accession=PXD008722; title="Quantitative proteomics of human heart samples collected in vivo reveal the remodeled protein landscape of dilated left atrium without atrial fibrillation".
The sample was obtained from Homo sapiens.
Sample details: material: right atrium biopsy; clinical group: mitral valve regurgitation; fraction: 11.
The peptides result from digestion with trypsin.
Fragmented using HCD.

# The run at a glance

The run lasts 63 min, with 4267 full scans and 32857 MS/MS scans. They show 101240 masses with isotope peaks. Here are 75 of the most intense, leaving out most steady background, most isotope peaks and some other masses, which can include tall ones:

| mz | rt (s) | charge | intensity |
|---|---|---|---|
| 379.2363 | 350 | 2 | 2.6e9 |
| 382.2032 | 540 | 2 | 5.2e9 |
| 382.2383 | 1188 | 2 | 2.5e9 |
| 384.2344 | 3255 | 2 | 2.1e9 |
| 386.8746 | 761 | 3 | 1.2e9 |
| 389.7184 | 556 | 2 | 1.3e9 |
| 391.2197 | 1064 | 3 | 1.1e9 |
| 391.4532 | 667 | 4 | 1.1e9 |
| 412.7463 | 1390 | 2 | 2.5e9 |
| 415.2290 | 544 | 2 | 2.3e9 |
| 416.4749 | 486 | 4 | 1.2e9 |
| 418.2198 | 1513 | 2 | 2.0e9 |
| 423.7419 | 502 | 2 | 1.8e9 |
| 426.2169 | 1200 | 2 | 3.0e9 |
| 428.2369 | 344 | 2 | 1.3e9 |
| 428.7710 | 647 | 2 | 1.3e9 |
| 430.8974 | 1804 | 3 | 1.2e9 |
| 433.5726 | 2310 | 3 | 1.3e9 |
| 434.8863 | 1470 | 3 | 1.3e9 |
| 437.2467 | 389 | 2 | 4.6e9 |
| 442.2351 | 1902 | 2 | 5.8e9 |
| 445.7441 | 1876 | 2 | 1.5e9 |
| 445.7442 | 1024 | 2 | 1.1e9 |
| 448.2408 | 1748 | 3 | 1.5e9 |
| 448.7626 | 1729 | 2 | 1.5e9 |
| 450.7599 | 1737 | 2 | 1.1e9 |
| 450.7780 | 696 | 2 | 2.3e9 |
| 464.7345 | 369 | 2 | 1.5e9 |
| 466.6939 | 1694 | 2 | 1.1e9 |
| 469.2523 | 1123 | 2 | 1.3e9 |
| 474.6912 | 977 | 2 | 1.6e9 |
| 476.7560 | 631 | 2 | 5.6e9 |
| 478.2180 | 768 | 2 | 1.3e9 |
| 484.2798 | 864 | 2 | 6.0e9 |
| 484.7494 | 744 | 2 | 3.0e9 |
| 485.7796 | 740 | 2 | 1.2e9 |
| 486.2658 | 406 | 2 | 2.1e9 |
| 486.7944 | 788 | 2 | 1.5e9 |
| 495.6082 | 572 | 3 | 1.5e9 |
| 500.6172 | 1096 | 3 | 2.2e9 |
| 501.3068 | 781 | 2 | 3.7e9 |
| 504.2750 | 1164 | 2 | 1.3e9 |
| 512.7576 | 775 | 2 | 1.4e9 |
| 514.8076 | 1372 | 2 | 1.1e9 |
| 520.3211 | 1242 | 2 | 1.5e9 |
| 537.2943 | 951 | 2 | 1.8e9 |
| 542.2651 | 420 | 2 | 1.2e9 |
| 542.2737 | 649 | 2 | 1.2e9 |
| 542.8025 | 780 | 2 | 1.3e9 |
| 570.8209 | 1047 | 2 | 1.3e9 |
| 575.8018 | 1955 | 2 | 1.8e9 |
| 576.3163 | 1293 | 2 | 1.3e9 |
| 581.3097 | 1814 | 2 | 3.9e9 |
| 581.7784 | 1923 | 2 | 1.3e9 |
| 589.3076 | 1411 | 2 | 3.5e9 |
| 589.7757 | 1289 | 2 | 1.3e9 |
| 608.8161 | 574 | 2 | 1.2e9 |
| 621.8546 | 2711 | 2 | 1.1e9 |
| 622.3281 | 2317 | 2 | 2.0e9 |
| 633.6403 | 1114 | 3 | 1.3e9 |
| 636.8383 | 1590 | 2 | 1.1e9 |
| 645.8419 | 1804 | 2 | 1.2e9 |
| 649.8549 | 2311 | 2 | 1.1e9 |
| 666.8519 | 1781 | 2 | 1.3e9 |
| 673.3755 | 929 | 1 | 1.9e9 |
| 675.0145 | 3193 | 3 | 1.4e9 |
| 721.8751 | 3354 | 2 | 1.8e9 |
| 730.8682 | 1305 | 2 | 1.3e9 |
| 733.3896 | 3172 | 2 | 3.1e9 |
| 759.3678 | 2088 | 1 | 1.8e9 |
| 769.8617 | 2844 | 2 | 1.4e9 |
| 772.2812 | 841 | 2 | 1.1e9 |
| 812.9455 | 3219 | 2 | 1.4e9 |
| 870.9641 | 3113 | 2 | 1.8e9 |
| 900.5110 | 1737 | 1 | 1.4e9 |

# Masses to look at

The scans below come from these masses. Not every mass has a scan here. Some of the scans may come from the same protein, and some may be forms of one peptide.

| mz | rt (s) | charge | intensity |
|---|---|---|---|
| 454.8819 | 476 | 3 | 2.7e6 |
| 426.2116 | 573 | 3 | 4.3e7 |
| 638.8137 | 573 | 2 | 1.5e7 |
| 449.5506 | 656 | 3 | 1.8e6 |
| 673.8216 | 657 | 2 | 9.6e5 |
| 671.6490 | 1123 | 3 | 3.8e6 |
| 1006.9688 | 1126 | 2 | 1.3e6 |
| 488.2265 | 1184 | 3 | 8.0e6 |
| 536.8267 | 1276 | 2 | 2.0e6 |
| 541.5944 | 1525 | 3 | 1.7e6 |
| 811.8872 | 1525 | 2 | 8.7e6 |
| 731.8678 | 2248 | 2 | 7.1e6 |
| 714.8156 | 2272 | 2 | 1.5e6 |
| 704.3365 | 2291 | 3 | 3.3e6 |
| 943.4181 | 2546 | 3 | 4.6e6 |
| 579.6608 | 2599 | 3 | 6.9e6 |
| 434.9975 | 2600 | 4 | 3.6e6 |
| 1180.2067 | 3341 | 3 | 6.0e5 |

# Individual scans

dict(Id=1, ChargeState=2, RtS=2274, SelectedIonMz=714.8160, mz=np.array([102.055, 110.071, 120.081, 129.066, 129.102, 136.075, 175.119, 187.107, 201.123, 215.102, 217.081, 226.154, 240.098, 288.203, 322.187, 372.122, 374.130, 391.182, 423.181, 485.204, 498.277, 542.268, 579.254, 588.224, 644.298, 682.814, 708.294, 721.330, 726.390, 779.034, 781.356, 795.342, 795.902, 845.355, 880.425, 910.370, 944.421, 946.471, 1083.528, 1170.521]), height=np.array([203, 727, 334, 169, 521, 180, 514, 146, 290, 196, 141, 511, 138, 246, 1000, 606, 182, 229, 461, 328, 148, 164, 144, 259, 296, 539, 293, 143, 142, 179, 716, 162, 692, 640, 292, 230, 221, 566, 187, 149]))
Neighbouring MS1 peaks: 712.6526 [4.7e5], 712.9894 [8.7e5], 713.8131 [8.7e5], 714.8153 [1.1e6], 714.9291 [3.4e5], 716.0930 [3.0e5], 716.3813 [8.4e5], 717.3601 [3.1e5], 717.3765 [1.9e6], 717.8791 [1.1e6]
Shortlist:
1. C(+39.99)VELVHEEM(+15.99)QR (confidence 70%)
Peaks accounted for: 102.055: imm(E); 110.071: imm(H); 175.119: y1; 372.122: b3; 391.182: y6-CH4SO(2+); 423.181: y6(2+); 485.204: b4; 579.254: y4; 644.298: y5-CH4SO; 682.814: precursor-CH4SO(2+); 708.294: y5; 721.330: b6; 781.356: y6-CH4SO; 845.355: y6; 880.425: y7-CH4SO; 944.421: y7

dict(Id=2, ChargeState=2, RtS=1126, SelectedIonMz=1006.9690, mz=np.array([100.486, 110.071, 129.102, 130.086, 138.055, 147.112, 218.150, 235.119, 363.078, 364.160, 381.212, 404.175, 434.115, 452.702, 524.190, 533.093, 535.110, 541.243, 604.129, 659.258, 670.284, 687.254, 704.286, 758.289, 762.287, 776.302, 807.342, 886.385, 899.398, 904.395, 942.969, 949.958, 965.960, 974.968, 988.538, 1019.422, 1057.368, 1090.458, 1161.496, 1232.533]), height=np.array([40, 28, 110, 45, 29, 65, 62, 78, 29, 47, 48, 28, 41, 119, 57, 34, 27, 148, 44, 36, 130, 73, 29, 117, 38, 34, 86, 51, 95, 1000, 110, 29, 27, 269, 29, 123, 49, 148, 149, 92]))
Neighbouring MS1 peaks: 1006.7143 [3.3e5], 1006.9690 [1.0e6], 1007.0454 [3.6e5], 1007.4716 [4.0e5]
Shortlist:
1. AMKDEEKM(+15.99)ELQEM(+15.99)QLK (confidence 30%)
2. AMKDEEKM(+15.99)EIQEM(+15.99)QLK (confidence 30%)
Leucine and isoleucine cannot be told apart here.
Peaks accounted for (first sequence): 129.102: y1-H2O; 130.086: y1-NH3; 147.112: y1; 687.254: b6-NH3; 704.286: b6; 974.968: precursor-CH4SO(2+); 1090.458: b9-H2O

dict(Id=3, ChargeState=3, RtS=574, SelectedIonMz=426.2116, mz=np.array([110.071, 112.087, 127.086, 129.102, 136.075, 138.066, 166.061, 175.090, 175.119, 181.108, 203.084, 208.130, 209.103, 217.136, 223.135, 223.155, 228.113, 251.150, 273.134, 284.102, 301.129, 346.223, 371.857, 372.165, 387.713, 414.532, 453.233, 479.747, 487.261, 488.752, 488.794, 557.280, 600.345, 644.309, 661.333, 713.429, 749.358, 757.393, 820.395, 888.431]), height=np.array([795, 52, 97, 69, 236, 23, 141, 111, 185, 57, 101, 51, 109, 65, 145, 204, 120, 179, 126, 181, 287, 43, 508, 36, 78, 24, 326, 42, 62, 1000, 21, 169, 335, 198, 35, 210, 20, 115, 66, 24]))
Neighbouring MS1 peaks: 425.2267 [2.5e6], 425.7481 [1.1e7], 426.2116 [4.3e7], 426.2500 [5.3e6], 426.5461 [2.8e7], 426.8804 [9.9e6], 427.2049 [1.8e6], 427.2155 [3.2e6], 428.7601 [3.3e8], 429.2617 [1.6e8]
Shortlist:
1. YHAMISENRR (confidence 99%)
Peaks accounted for: 110.071: imm(H); 112.087: imm(R-NH3); 136.075: imm(Y); 175.090: int. AM-CO; 175.119: y1; 181.108: int. HA-CO; 203.084: int. AM; 209.103: int. HA; 223.135: y3(2+); 273.134: a2; 301.129: b2; 371.857: y9(3+); 372.165: b3; 387.713: y6(2+); 453.233: y7(2+); 479.747: y8-H2O(2+); 488.752: y8(2+); 557.280: y9(2+); 644.309: y5-NH3; 661.333: y5; 757.393: y6-NH3; 888.431: y7-NH3

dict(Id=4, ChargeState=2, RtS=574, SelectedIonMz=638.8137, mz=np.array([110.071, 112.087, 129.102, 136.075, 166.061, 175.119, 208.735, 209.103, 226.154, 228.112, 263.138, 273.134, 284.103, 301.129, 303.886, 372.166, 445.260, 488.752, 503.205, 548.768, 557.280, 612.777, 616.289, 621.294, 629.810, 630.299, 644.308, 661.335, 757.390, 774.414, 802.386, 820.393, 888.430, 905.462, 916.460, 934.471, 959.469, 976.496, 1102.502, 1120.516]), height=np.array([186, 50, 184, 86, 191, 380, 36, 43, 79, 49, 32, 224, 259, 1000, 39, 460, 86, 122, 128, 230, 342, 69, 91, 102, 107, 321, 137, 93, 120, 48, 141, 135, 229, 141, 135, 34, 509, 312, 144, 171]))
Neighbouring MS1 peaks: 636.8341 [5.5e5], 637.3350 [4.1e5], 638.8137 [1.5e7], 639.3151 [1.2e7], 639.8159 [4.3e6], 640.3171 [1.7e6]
The same neutral mass as scan 3, in a different charge state and at about the same time. Recurring here: that scan's b2, b3, y1, y5, y8(2+) and y9(2+).
Shortlist:
1. YHAMISENRR (confidence 99%)
Peaks accounted for: 110.071: imm(H); 112.087: imm(R-NH3); 136.075: imm(Y); 175.119: y1; 209.103: int. HA; 273.134: a2; 301.129: b2; 372.166: b3; 445.260: y3; 488.752: y8(2+); 503.205: b4; 548.768: y9-NH3(2+); 557.280: y9(2+); 616.289: b5; 629.810: precursor-H2O(2+); 630.299: precursor-NH3(2+); 644.308: y5-NH3; 661.335: y5; 757.390: y6-NH3; 774.414: y6; 888.430: y7-NH3; 905.462: y7; 959.469: y8-NH3; 976.496: y8; 1102.502: b9

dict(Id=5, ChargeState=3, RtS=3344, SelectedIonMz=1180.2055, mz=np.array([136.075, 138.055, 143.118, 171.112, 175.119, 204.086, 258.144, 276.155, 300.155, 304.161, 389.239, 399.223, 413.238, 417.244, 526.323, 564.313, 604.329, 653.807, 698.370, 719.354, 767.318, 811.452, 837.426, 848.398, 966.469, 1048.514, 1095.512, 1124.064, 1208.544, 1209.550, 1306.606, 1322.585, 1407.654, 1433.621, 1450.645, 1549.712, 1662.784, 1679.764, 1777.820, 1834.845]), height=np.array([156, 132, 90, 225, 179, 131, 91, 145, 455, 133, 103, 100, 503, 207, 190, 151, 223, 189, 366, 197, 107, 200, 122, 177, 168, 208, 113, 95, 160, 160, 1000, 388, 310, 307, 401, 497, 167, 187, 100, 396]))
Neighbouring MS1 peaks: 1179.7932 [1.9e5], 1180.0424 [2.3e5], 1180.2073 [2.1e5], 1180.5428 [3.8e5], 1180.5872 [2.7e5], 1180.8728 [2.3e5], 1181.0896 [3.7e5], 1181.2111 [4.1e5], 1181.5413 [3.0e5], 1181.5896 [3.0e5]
Shortlist:
1. STETGQYLAMDTDGLLYGSQTPNEEC(+57.02)LFLER (confidence 90%)
Peaks accounted for: 136.075: imm(Y); 175.119: y1; 304.161: y2; 399.223: int. DGLL; 417.244: y3; 564.313: y4; 653.807: y10(2+); 767.318: b7; 837.426: y6; 966.469: y7; 1095.512: y8; 1209.550: y9; 1306.606: y10; 1407.654: y11; 1679.764: y14

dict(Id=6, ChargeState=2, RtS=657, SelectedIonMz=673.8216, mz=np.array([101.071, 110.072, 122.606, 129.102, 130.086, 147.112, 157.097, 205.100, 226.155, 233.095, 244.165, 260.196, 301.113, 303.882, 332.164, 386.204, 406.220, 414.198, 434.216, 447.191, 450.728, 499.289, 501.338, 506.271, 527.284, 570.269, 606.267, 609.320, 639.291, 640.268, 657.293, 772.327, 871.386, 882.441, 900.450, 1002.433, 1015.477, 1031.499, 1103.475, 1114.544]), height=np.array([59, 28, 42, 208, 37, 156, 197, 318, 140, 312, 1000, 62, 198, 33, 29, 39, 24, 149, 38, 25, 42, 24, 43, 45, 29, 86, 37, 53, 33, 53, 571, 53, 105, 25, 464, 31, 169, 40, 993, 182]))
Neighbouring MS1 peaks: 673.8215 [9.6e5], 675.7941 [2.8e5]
Shortlist:
1. TMVDPNSRSDPK (confidence 90%)
Peaks accounted for: 129.102: y1-H2O; 130.086: y1-NH3; 147.112: y1; 205.100: a2; 226.155: y2-H2O; 233.095: b2; 244.165: y2; 332.164: b3; 447.191: b4; 450.728: y8(2+); 640.268: b6-H2O; 657.293: int. PNSRSD; 882.441: y8-H2O; 900.450: y8; 1015.477: y9; 1103.475: b10; 1114.544: y10

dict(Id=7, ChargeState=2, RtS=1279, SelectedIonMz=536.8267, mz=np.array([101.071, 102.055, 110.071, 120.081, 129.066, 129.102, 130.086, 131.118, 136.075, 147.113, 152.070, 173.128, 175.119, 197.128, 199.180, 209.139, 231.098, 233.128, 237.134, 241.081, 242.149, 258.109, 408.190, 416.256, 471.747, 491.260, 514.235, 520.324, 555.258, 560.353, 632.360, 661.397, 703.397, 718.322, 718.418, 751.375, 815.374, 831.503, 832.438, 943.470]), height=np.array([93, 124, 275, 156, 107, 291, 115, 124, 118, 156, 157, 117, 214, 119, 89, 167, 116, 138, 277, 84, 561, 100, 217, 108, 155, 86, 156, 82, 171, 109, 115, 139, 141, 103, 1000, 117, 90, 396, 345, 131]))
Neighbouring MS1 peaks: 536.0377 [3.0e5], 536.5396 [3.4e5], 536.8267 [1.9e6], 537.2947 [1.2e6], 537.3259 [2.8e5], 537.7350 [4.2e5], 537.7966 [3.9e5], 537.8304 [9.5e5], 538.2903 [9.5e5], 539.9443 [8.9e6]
Shortlist:
1. GALLGTSGLKR (confidence 99%)
Peaks accounted for: 101.071: a2; 129.066: b2; 175.119: y1; 242.149: b3; 416.256: y8(2+); 560.353: y5; 661.397: y6; 718.418: y7; 831.503: y8

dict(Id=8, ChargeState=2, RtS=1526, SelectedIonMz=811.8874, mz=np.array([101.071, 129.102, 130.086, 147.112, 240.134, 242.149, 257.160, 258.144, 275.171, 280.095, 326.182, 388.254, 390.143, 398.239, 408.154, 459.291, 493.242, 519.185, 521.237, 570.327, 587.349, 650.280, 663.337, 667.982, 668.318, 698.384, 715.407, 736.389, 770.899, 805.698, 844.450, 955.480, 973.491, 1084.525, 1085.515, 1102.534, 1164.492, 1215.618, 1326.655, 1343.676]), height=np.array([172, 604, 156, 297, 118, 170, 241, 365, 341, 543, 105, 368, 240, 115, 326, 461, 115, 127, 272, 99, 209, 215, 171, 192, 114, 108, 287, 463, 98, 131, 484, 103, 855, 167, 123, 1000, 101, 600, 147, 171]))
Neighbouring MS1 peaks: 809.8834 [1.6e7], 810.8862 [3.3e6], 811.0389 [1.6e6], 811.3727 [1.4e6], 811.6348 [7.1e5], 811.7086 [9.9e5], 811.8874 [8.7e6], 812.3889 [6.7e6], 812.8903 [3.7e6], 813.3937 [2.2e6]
Shortlist:
1. C(+47.98)KQLEEEQQALQK (confidence 85%)
Peaks accounted for: 101.071: imm(Q); 129.102: y1-H2O; 130.086: y1-NH3; 147.112: y1; 242.149: int. QL; 257.160: y2-H2O; 258.144: y2-NH3; 275.171: y2; 280.095: b2; 388.254: y3; 390.143: b3-H2O; 408.154: b3; 459.291: y4; 493.242: a4; 521.237: b4; 570.327: y5-NH3; 587.349: y5; 650.280: b5; 663.337: y11-H2O(2+); 698.384: y6-NH3; 715.407: y6; 736.389: y12(2+); 844.450: y7; 955.480: y8-H2O; 973.491: y8; 1084.525: y9-H2O; 1085.515: y9-NH3; 1102.534: y9; 1215.618: y10; 1326.655: y11-NH3; 1343.676: y11

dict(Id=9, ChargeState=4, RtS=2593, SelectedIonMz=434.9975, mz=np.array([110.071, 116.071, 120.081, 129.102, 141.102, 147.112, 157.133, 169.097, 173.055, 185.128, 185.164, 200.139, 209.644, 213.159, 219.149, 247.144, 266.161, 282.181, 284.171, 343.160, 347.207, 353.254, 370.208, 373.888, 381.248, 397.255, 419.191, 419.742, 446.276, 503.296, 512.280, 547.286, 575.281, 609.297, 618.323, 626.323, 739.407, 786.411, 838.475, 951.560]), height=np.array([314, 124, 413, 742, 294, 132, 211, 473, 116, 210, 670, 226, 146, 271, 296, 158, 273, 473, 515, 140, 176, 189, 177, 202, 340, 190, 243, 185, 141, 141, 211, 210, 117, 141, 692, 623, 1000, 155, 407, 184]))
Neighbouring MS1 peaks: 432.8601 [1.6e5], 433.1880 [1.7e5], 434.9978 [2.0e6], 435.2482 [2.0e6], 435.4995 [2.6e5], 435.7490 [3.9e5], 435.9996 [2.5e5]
Shortlist:
1. AKFVGDPALVLNDIHK (confidence 99%)
Peaks accounted for: 110.071: imm(H); 120.081: imm(F); 129.102: y1-H2O; 141.102: int. PA-CO; 147.112: y1; 157.133: int. AL-CO; 169.097: int. PA; 173.055: int. GD; 185.128: int. AL; 185.164: int. LV-CO; 200.139: b2; 213.159: int. LV; 247.144: y6(3+); 266.161: y2-H2O; 282.181: int. PAL; 284.171: y2; 343.160: int. LND; 347.207: b3; 370.208: y6(2+); 373.888: y10(3+); 381.248: int. PALV; 397.255: y3; 419.191: int. FVGD; 419.742: y7(2+); 446.276: b4; 503.296: b5; 512.280: y4; 609.297: y5-NH3; 618.323: b6; 626.323: y5; 739.407: y6; 786.411: b8; 838.475: y7; 951.560: y8

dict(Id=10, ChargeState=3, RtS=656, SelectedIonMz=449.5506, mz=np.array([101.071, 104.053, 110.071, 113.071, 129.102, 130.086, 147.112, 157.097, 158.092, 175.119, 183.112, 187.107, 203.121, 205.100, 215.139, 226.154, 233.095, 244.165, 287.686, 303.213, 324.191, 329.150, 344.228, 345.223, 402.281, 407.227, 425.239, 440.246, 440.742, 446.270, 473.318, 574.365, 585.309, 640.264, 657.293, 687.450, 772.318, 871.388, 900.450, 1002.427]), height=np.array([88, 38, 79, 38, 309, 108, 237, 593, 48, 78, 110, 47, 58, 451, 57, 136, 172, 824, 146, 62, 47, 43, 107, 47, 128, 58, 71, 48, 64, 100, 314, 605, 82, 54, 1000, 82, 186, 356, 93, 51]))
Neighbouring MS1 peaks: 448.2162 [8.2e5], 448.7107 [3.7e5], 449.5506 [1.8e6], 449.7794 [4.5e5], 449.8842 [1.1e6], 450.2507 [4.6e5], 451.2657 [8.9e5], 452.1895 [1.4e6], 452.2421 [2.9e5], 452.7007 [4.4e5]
The same neutral mass as scan 6, in a different charge state and at about the same time. Recurring here: scan 6's b2, y1, y2 and y8.
Shortlist:
1. TMVDPNSRSDPK (confidence 90%)
Peaks accounted for: 104.053: imm(M); 129.102: y1-H2O; 130.086: y1-NH3; 147.112: y1; 205.100: a2; 226.154: y2-H2O; 233.095: b2; 244.165: y2; 585.309: y5-NH3; 640.264: b6-H2O; 657.293: int. PNSRSD; 900.450: y8

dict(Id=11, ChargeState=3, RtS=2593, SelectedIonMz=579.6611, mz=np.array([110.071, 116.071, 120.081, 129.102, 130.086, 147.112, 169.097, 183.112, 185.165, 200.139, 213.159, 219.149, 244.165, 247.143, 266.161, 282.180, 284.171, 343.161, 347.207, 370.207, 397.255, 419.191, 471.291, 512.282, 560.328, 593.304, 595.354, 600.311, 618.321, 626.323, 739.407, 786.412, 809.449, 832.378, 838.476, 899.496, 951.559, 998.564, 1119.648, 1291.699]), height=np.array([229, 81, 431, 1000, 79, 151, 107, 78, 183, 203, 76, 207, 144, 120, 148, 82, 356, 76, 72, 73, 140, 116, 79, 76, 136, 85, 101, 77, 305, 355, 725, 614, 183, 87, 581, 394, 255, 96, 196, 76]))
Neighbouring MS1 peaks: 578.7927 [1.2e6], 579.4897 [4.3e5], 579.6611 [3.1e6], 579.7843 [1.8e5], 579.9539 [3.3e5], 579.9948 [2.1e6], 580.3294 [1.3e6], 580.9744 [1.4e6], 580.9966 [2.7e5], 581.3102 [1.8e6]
The same neutral mass as scan 9, at another charge and at about the same time. Shared peaks include that scan's y2, y3, y4, y5, y6, y6(2+), y7 and y8.
Shortlist:
1. AKFVGDPALVLNDIHK (confidence 99%)
Peaks accounted for: 110.071: imm(H); 120.081: imm(F); 129.102: y1-H2O; 130.086: y1-NH3; 147.112: y1; 169.097: int. PA; 183.112: b2-NH3; 185.165: int. LV-CO; 200.139: b2; 213.159: int. LV; 219.149: int. FV-CO; 247.143: int. FV; 266.161: y2-H2O; 282.180: int. PAL; 284.171: y2; 343.161: int. LND; 347.207: b3; 370.207: y6(2+); 397.255: y3; 419.191: int. FVGD; 512.282: y4; 560.328: y10(2+); 600.311: b6-H2O; 618.321: b6; 626.323: y5; 739.407: y6; 786.412: b8; 838.476: y7; 899.496: b9; 951.559: y8; 998.564: b10; 1119.648: y10; 1291.699: y12

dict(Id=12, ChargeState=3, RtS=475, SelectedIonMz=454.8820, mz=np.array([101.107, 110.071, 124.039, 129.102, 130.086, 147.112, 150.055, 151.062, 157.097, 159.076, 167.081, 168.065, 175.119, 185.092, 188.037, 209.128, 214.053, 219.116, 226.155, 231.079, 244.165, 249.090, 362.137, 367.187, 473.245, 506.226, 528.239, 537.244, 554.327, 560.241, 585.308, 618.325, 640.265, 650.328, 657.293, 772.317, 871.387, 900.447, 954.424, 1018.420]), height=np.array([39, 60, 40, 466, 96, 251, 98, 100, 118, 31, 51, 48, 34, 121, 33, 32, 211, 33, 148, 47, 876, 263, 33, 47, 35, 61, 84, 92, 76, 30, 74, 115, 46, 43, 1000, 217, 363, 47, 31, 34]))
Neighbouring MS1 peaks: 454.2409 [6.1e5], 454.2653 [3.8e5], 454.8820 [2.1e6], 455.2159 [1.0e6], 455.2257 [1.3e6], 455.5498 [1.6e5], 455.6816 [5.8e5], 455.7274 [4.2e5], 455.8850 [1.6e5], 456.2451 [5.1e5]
Relative to scan 10, this peptide measures about 15.99 Da heavier. The peaks in common include that scan's y1, y2 and y8. Moved by the same mass: scan 10's b2 to 249.090.
Shortlist:
1. TM(+15.99)VDPNSRSDPK (confidence 90%)
Peaks accounted for: 101.107: imm(K); 129.102: y1-H2O; 130.086: y1-NH3; 147.112: y1; 185.092: b2-CH4SO; 226.155: y2-H2O; 231.079: b2-H2O; 244.165: y2; 249.090: b2; 362.137: int. M(+15.99)VD; 560.241: b5; 657.293: int. PNSRSD; 900.447: y8

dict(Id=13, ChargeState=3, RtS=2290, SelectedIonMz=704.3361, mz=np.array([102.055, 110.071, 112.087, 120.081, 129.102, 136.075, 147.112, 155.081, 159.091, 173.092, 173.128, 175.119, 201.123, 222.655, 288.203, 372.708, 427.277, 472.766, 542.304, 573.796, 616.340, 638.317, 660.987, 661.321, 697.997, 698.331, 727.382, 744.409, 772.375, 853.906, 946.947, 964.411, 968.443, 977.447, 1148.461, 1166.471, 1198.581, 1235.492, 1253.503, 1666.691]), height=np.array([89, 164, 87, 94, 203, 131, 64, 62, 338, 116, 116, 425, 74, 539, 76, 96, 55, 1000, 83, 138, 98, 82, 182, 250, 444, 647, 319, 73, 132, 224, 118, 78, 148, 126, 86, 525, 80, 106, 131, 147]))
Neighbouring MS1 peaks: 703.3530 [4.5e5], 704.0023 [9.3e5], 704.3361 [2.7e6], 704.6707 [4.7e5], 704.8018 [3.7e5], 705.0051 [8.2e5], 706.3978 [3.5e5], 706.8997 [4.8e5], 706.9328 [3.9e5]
Shortlist:
1. EAWYREESDSLGQDLRR selected as M+1 (confidence 90%)
Peaks accounted for: 102.055: a1; 112.087: imm(R-NH3); 136.075: imm(Y); 159.091: imm(W); 173.092: a2; 173.128: int. SL-CO; 175.119: y1; 201.123: int. SL; 222.655: y3(2+); 372.708: y6(2+); 427.277: y3-NH3; 472.766: y8(2+); 542.304: y4-NH3; 573.796: y10(2+); 638.317: y11(2+); 660.987: y16(3+); 661.321: y16(3+) isotope; 697.997: precursor-H2O(3+); 698.331: precursor-NH3(3+); 727.382: y6-NH3; 744.409: y6; 772.375: y13-NH3(2+); 853.906: y14-NH3(2+); 946.947: y15-NH3(2+); 964.411: b7; 968.443: b16(2+); 1148.461: b9-H2O; 1166.471: b9; 1235.492: b10-H2O; 1253.503: b10; 1666.691: b14

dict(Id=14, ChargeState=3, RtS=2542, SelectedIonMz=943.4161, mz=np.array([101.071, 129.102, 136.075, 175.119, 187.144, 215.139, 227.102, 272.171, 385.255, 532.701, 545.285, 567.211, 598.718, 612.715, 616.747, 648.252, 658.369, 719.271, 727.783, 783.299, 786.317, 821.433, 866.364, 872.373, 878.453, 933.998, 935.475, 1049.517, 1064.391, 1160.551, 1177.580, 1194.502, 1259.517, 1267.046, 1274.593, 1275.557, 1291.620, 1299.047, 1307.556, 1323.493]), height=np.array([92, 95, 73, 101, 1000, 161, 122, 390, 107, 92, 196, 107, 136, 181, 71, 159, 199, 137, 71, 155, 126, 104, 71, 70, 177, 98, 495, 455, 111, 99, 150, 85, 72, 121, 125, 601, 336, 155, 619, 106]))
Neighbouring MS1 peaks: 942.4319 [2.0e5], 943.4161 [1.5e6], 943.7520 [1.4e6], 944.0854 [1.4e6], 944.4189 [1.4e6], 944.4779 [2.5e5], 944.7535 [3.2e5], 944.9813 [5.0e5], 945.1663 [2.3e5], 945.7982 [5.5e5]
Shortlist:
1. TIPEAC(+57.02)RGDM(+15.99)MC(+57.02)VNQNGGYLC(+57.02)IPR (confidence 50%)
2. TIPEAC(+57.02)RGDMM(+15.99)C(+57.02)VNQNGGYLC(+57.02)IPR (confidence 45%)
The fragments leave the site open.
Peaks accounted for (first sequence): 101.071: imm(Q); 136.075: imm(Y); 175.119: y1; 187.144: a2; 215.139: b2; 227.102: int. PE; 272.171: y2; 385.255: y3; 545.285: y4; 658.369: y5; 821.433: y6; 878.453: y7; 935.475: y8; 1049.517: y9; 1160.551: y10-NH3; 1177.580: y10; 1194.502: y20(2+); 1274.593: y11-NH3; 1275.557: y22-CH4SO(2+); 1291.620: y11; 1299.047: y22-NH3(2+); 1307.556: y22(2+)

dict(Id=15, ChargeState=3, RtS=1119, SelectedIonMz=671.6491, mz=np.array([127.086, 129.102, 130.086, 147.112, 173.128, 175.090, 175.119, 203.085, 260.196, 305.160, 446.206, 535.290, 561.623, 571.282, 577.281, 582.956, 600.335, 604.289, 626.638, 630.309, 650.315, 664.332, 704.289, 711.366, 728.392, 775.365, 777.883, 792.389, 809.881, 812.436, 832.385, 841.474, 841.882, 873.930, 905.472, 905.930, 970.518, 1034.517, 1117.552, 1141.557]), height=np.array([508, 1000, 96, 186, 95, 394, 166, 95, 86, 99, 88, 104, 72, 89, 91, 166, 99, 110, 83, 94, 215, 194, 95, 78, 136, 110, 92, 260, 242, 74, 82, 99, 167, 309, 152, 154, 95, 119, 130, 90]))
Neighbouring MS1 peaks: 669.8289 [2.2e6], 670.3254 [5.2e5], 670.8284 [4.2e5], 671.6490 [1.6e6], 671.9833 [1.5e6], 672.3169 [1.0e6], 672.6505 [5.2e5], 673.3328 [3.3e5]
Shortlist:
1. AMKDEEKM(+15.99)ELQEM(+15.99)QLK (confidence 50%)
2. AMKDEEKM(+15.99)EIQEM(+15.99)QLK (confidence 50%)
Leucine and isoleucine cannot be told apart here.
Peaks accounted for (first sequence): 129.102: y1-H2O; 130.086: y1-NH3; 147.112: y1; 175.090: a2; 203.085: b2; 260.196: y2; 446.206: b4; 535.290: y4; 600.335: y5-CH4SO; 604.289: y14(3+); 650.315: precursor-CH4SO(3+); 664.332: y5; 704.289: b6; 728.392: y6-CH4SO; 775.365: y6-NH3; 792.389: y6; 809.881: y13-CH4SO(2+); 832.385: b7; 841.474: y7-CH4SO; 841.882: y13(2+); 873.930: y14-CH4SO(2+); 905.472: y7; 905.930: y14(2+); 970.518: y8-CH4SO; 1034.517: y8; 1117.552: y9-CH4SO

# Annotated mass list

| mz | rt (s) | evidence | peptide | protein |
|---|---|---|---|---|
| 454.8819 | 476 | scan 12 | TM(+15.99)VDPNSRSDPK | PARVA |
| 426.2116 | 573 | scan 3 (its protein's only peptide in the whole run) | YHAMISENRR | CCDC127 (rests on one peptide) |
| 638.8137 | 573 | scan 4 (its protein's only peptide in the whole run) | YHAMISENRR | CCDC127 (rests on one peptide) |
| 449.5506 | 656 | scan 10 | TMVDPNSRSDPK | PARVA |
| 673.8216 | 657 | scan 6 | TMVDPNSRSDPK | PARVA |
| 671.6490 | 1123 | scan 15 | AMKDEEKM(+15.99)ELQEM(+15.99)QLK (I or L uncertain) | TPM2 (or a close relative) |
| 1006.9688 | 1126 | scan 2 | AMKDEEKM(+15.99)ELQEM(+15.99)QLK (only a guess) | TPM2 (or a close relative), if the peptide is right |
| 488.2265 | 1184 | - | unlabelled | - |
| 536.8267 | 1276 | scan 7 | GALLGTSGLKR | DAPK3 |
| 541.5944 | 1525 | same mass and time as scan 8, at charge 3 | C(+47.98)KQLEEEQQALQK | TPM2 |
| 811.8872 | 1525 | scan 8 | C(+47.98)KQLEEEQQALQK | TPM2 |
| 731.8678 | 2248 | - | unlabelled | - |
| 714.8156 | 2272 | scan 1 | C(+39.99)VELVHEEM(+15.99)QR (uncertain) | DNM1L, if the peptide is right |
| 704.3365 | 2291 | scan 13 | EAWYREESDSLGQDLRR selected as M+1 | DAPK3 |
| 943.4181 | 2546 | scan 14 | TIPEAC(+57.02)RGDM(+15.99)MC(+57.02)VNQNGGYLC(+57.02)IPR (site uncertain) | FBLN5 |
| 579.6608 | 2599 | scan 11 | AKFVGDPALVLNDIHK | DAG1 |
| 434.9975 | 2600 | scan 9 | AKFVGDPALVLNDIHK | DAG1 |
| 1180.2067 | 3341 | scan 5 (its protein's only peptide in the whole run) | STETGQYLAMDTDGLLYGSQTPNEEC(+57.02)LFLER | FGF1 (rests on one peptide) |

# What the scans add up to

- Scans 7 and 13: 2 peptides of Death-associated protein kinase 3 (DAPK3, O43293). These scans cover residues 364-380 and 401-411 of its 454 residues.
- Scans 8 and 15: 2 peptides of Tropomyosin beta chain (TPM2, P07951). These scans cover residues 36-48 and 134-149 of its 284 residues. 1 of the peptides could also come from a close relative. Scan 2 may belong here too.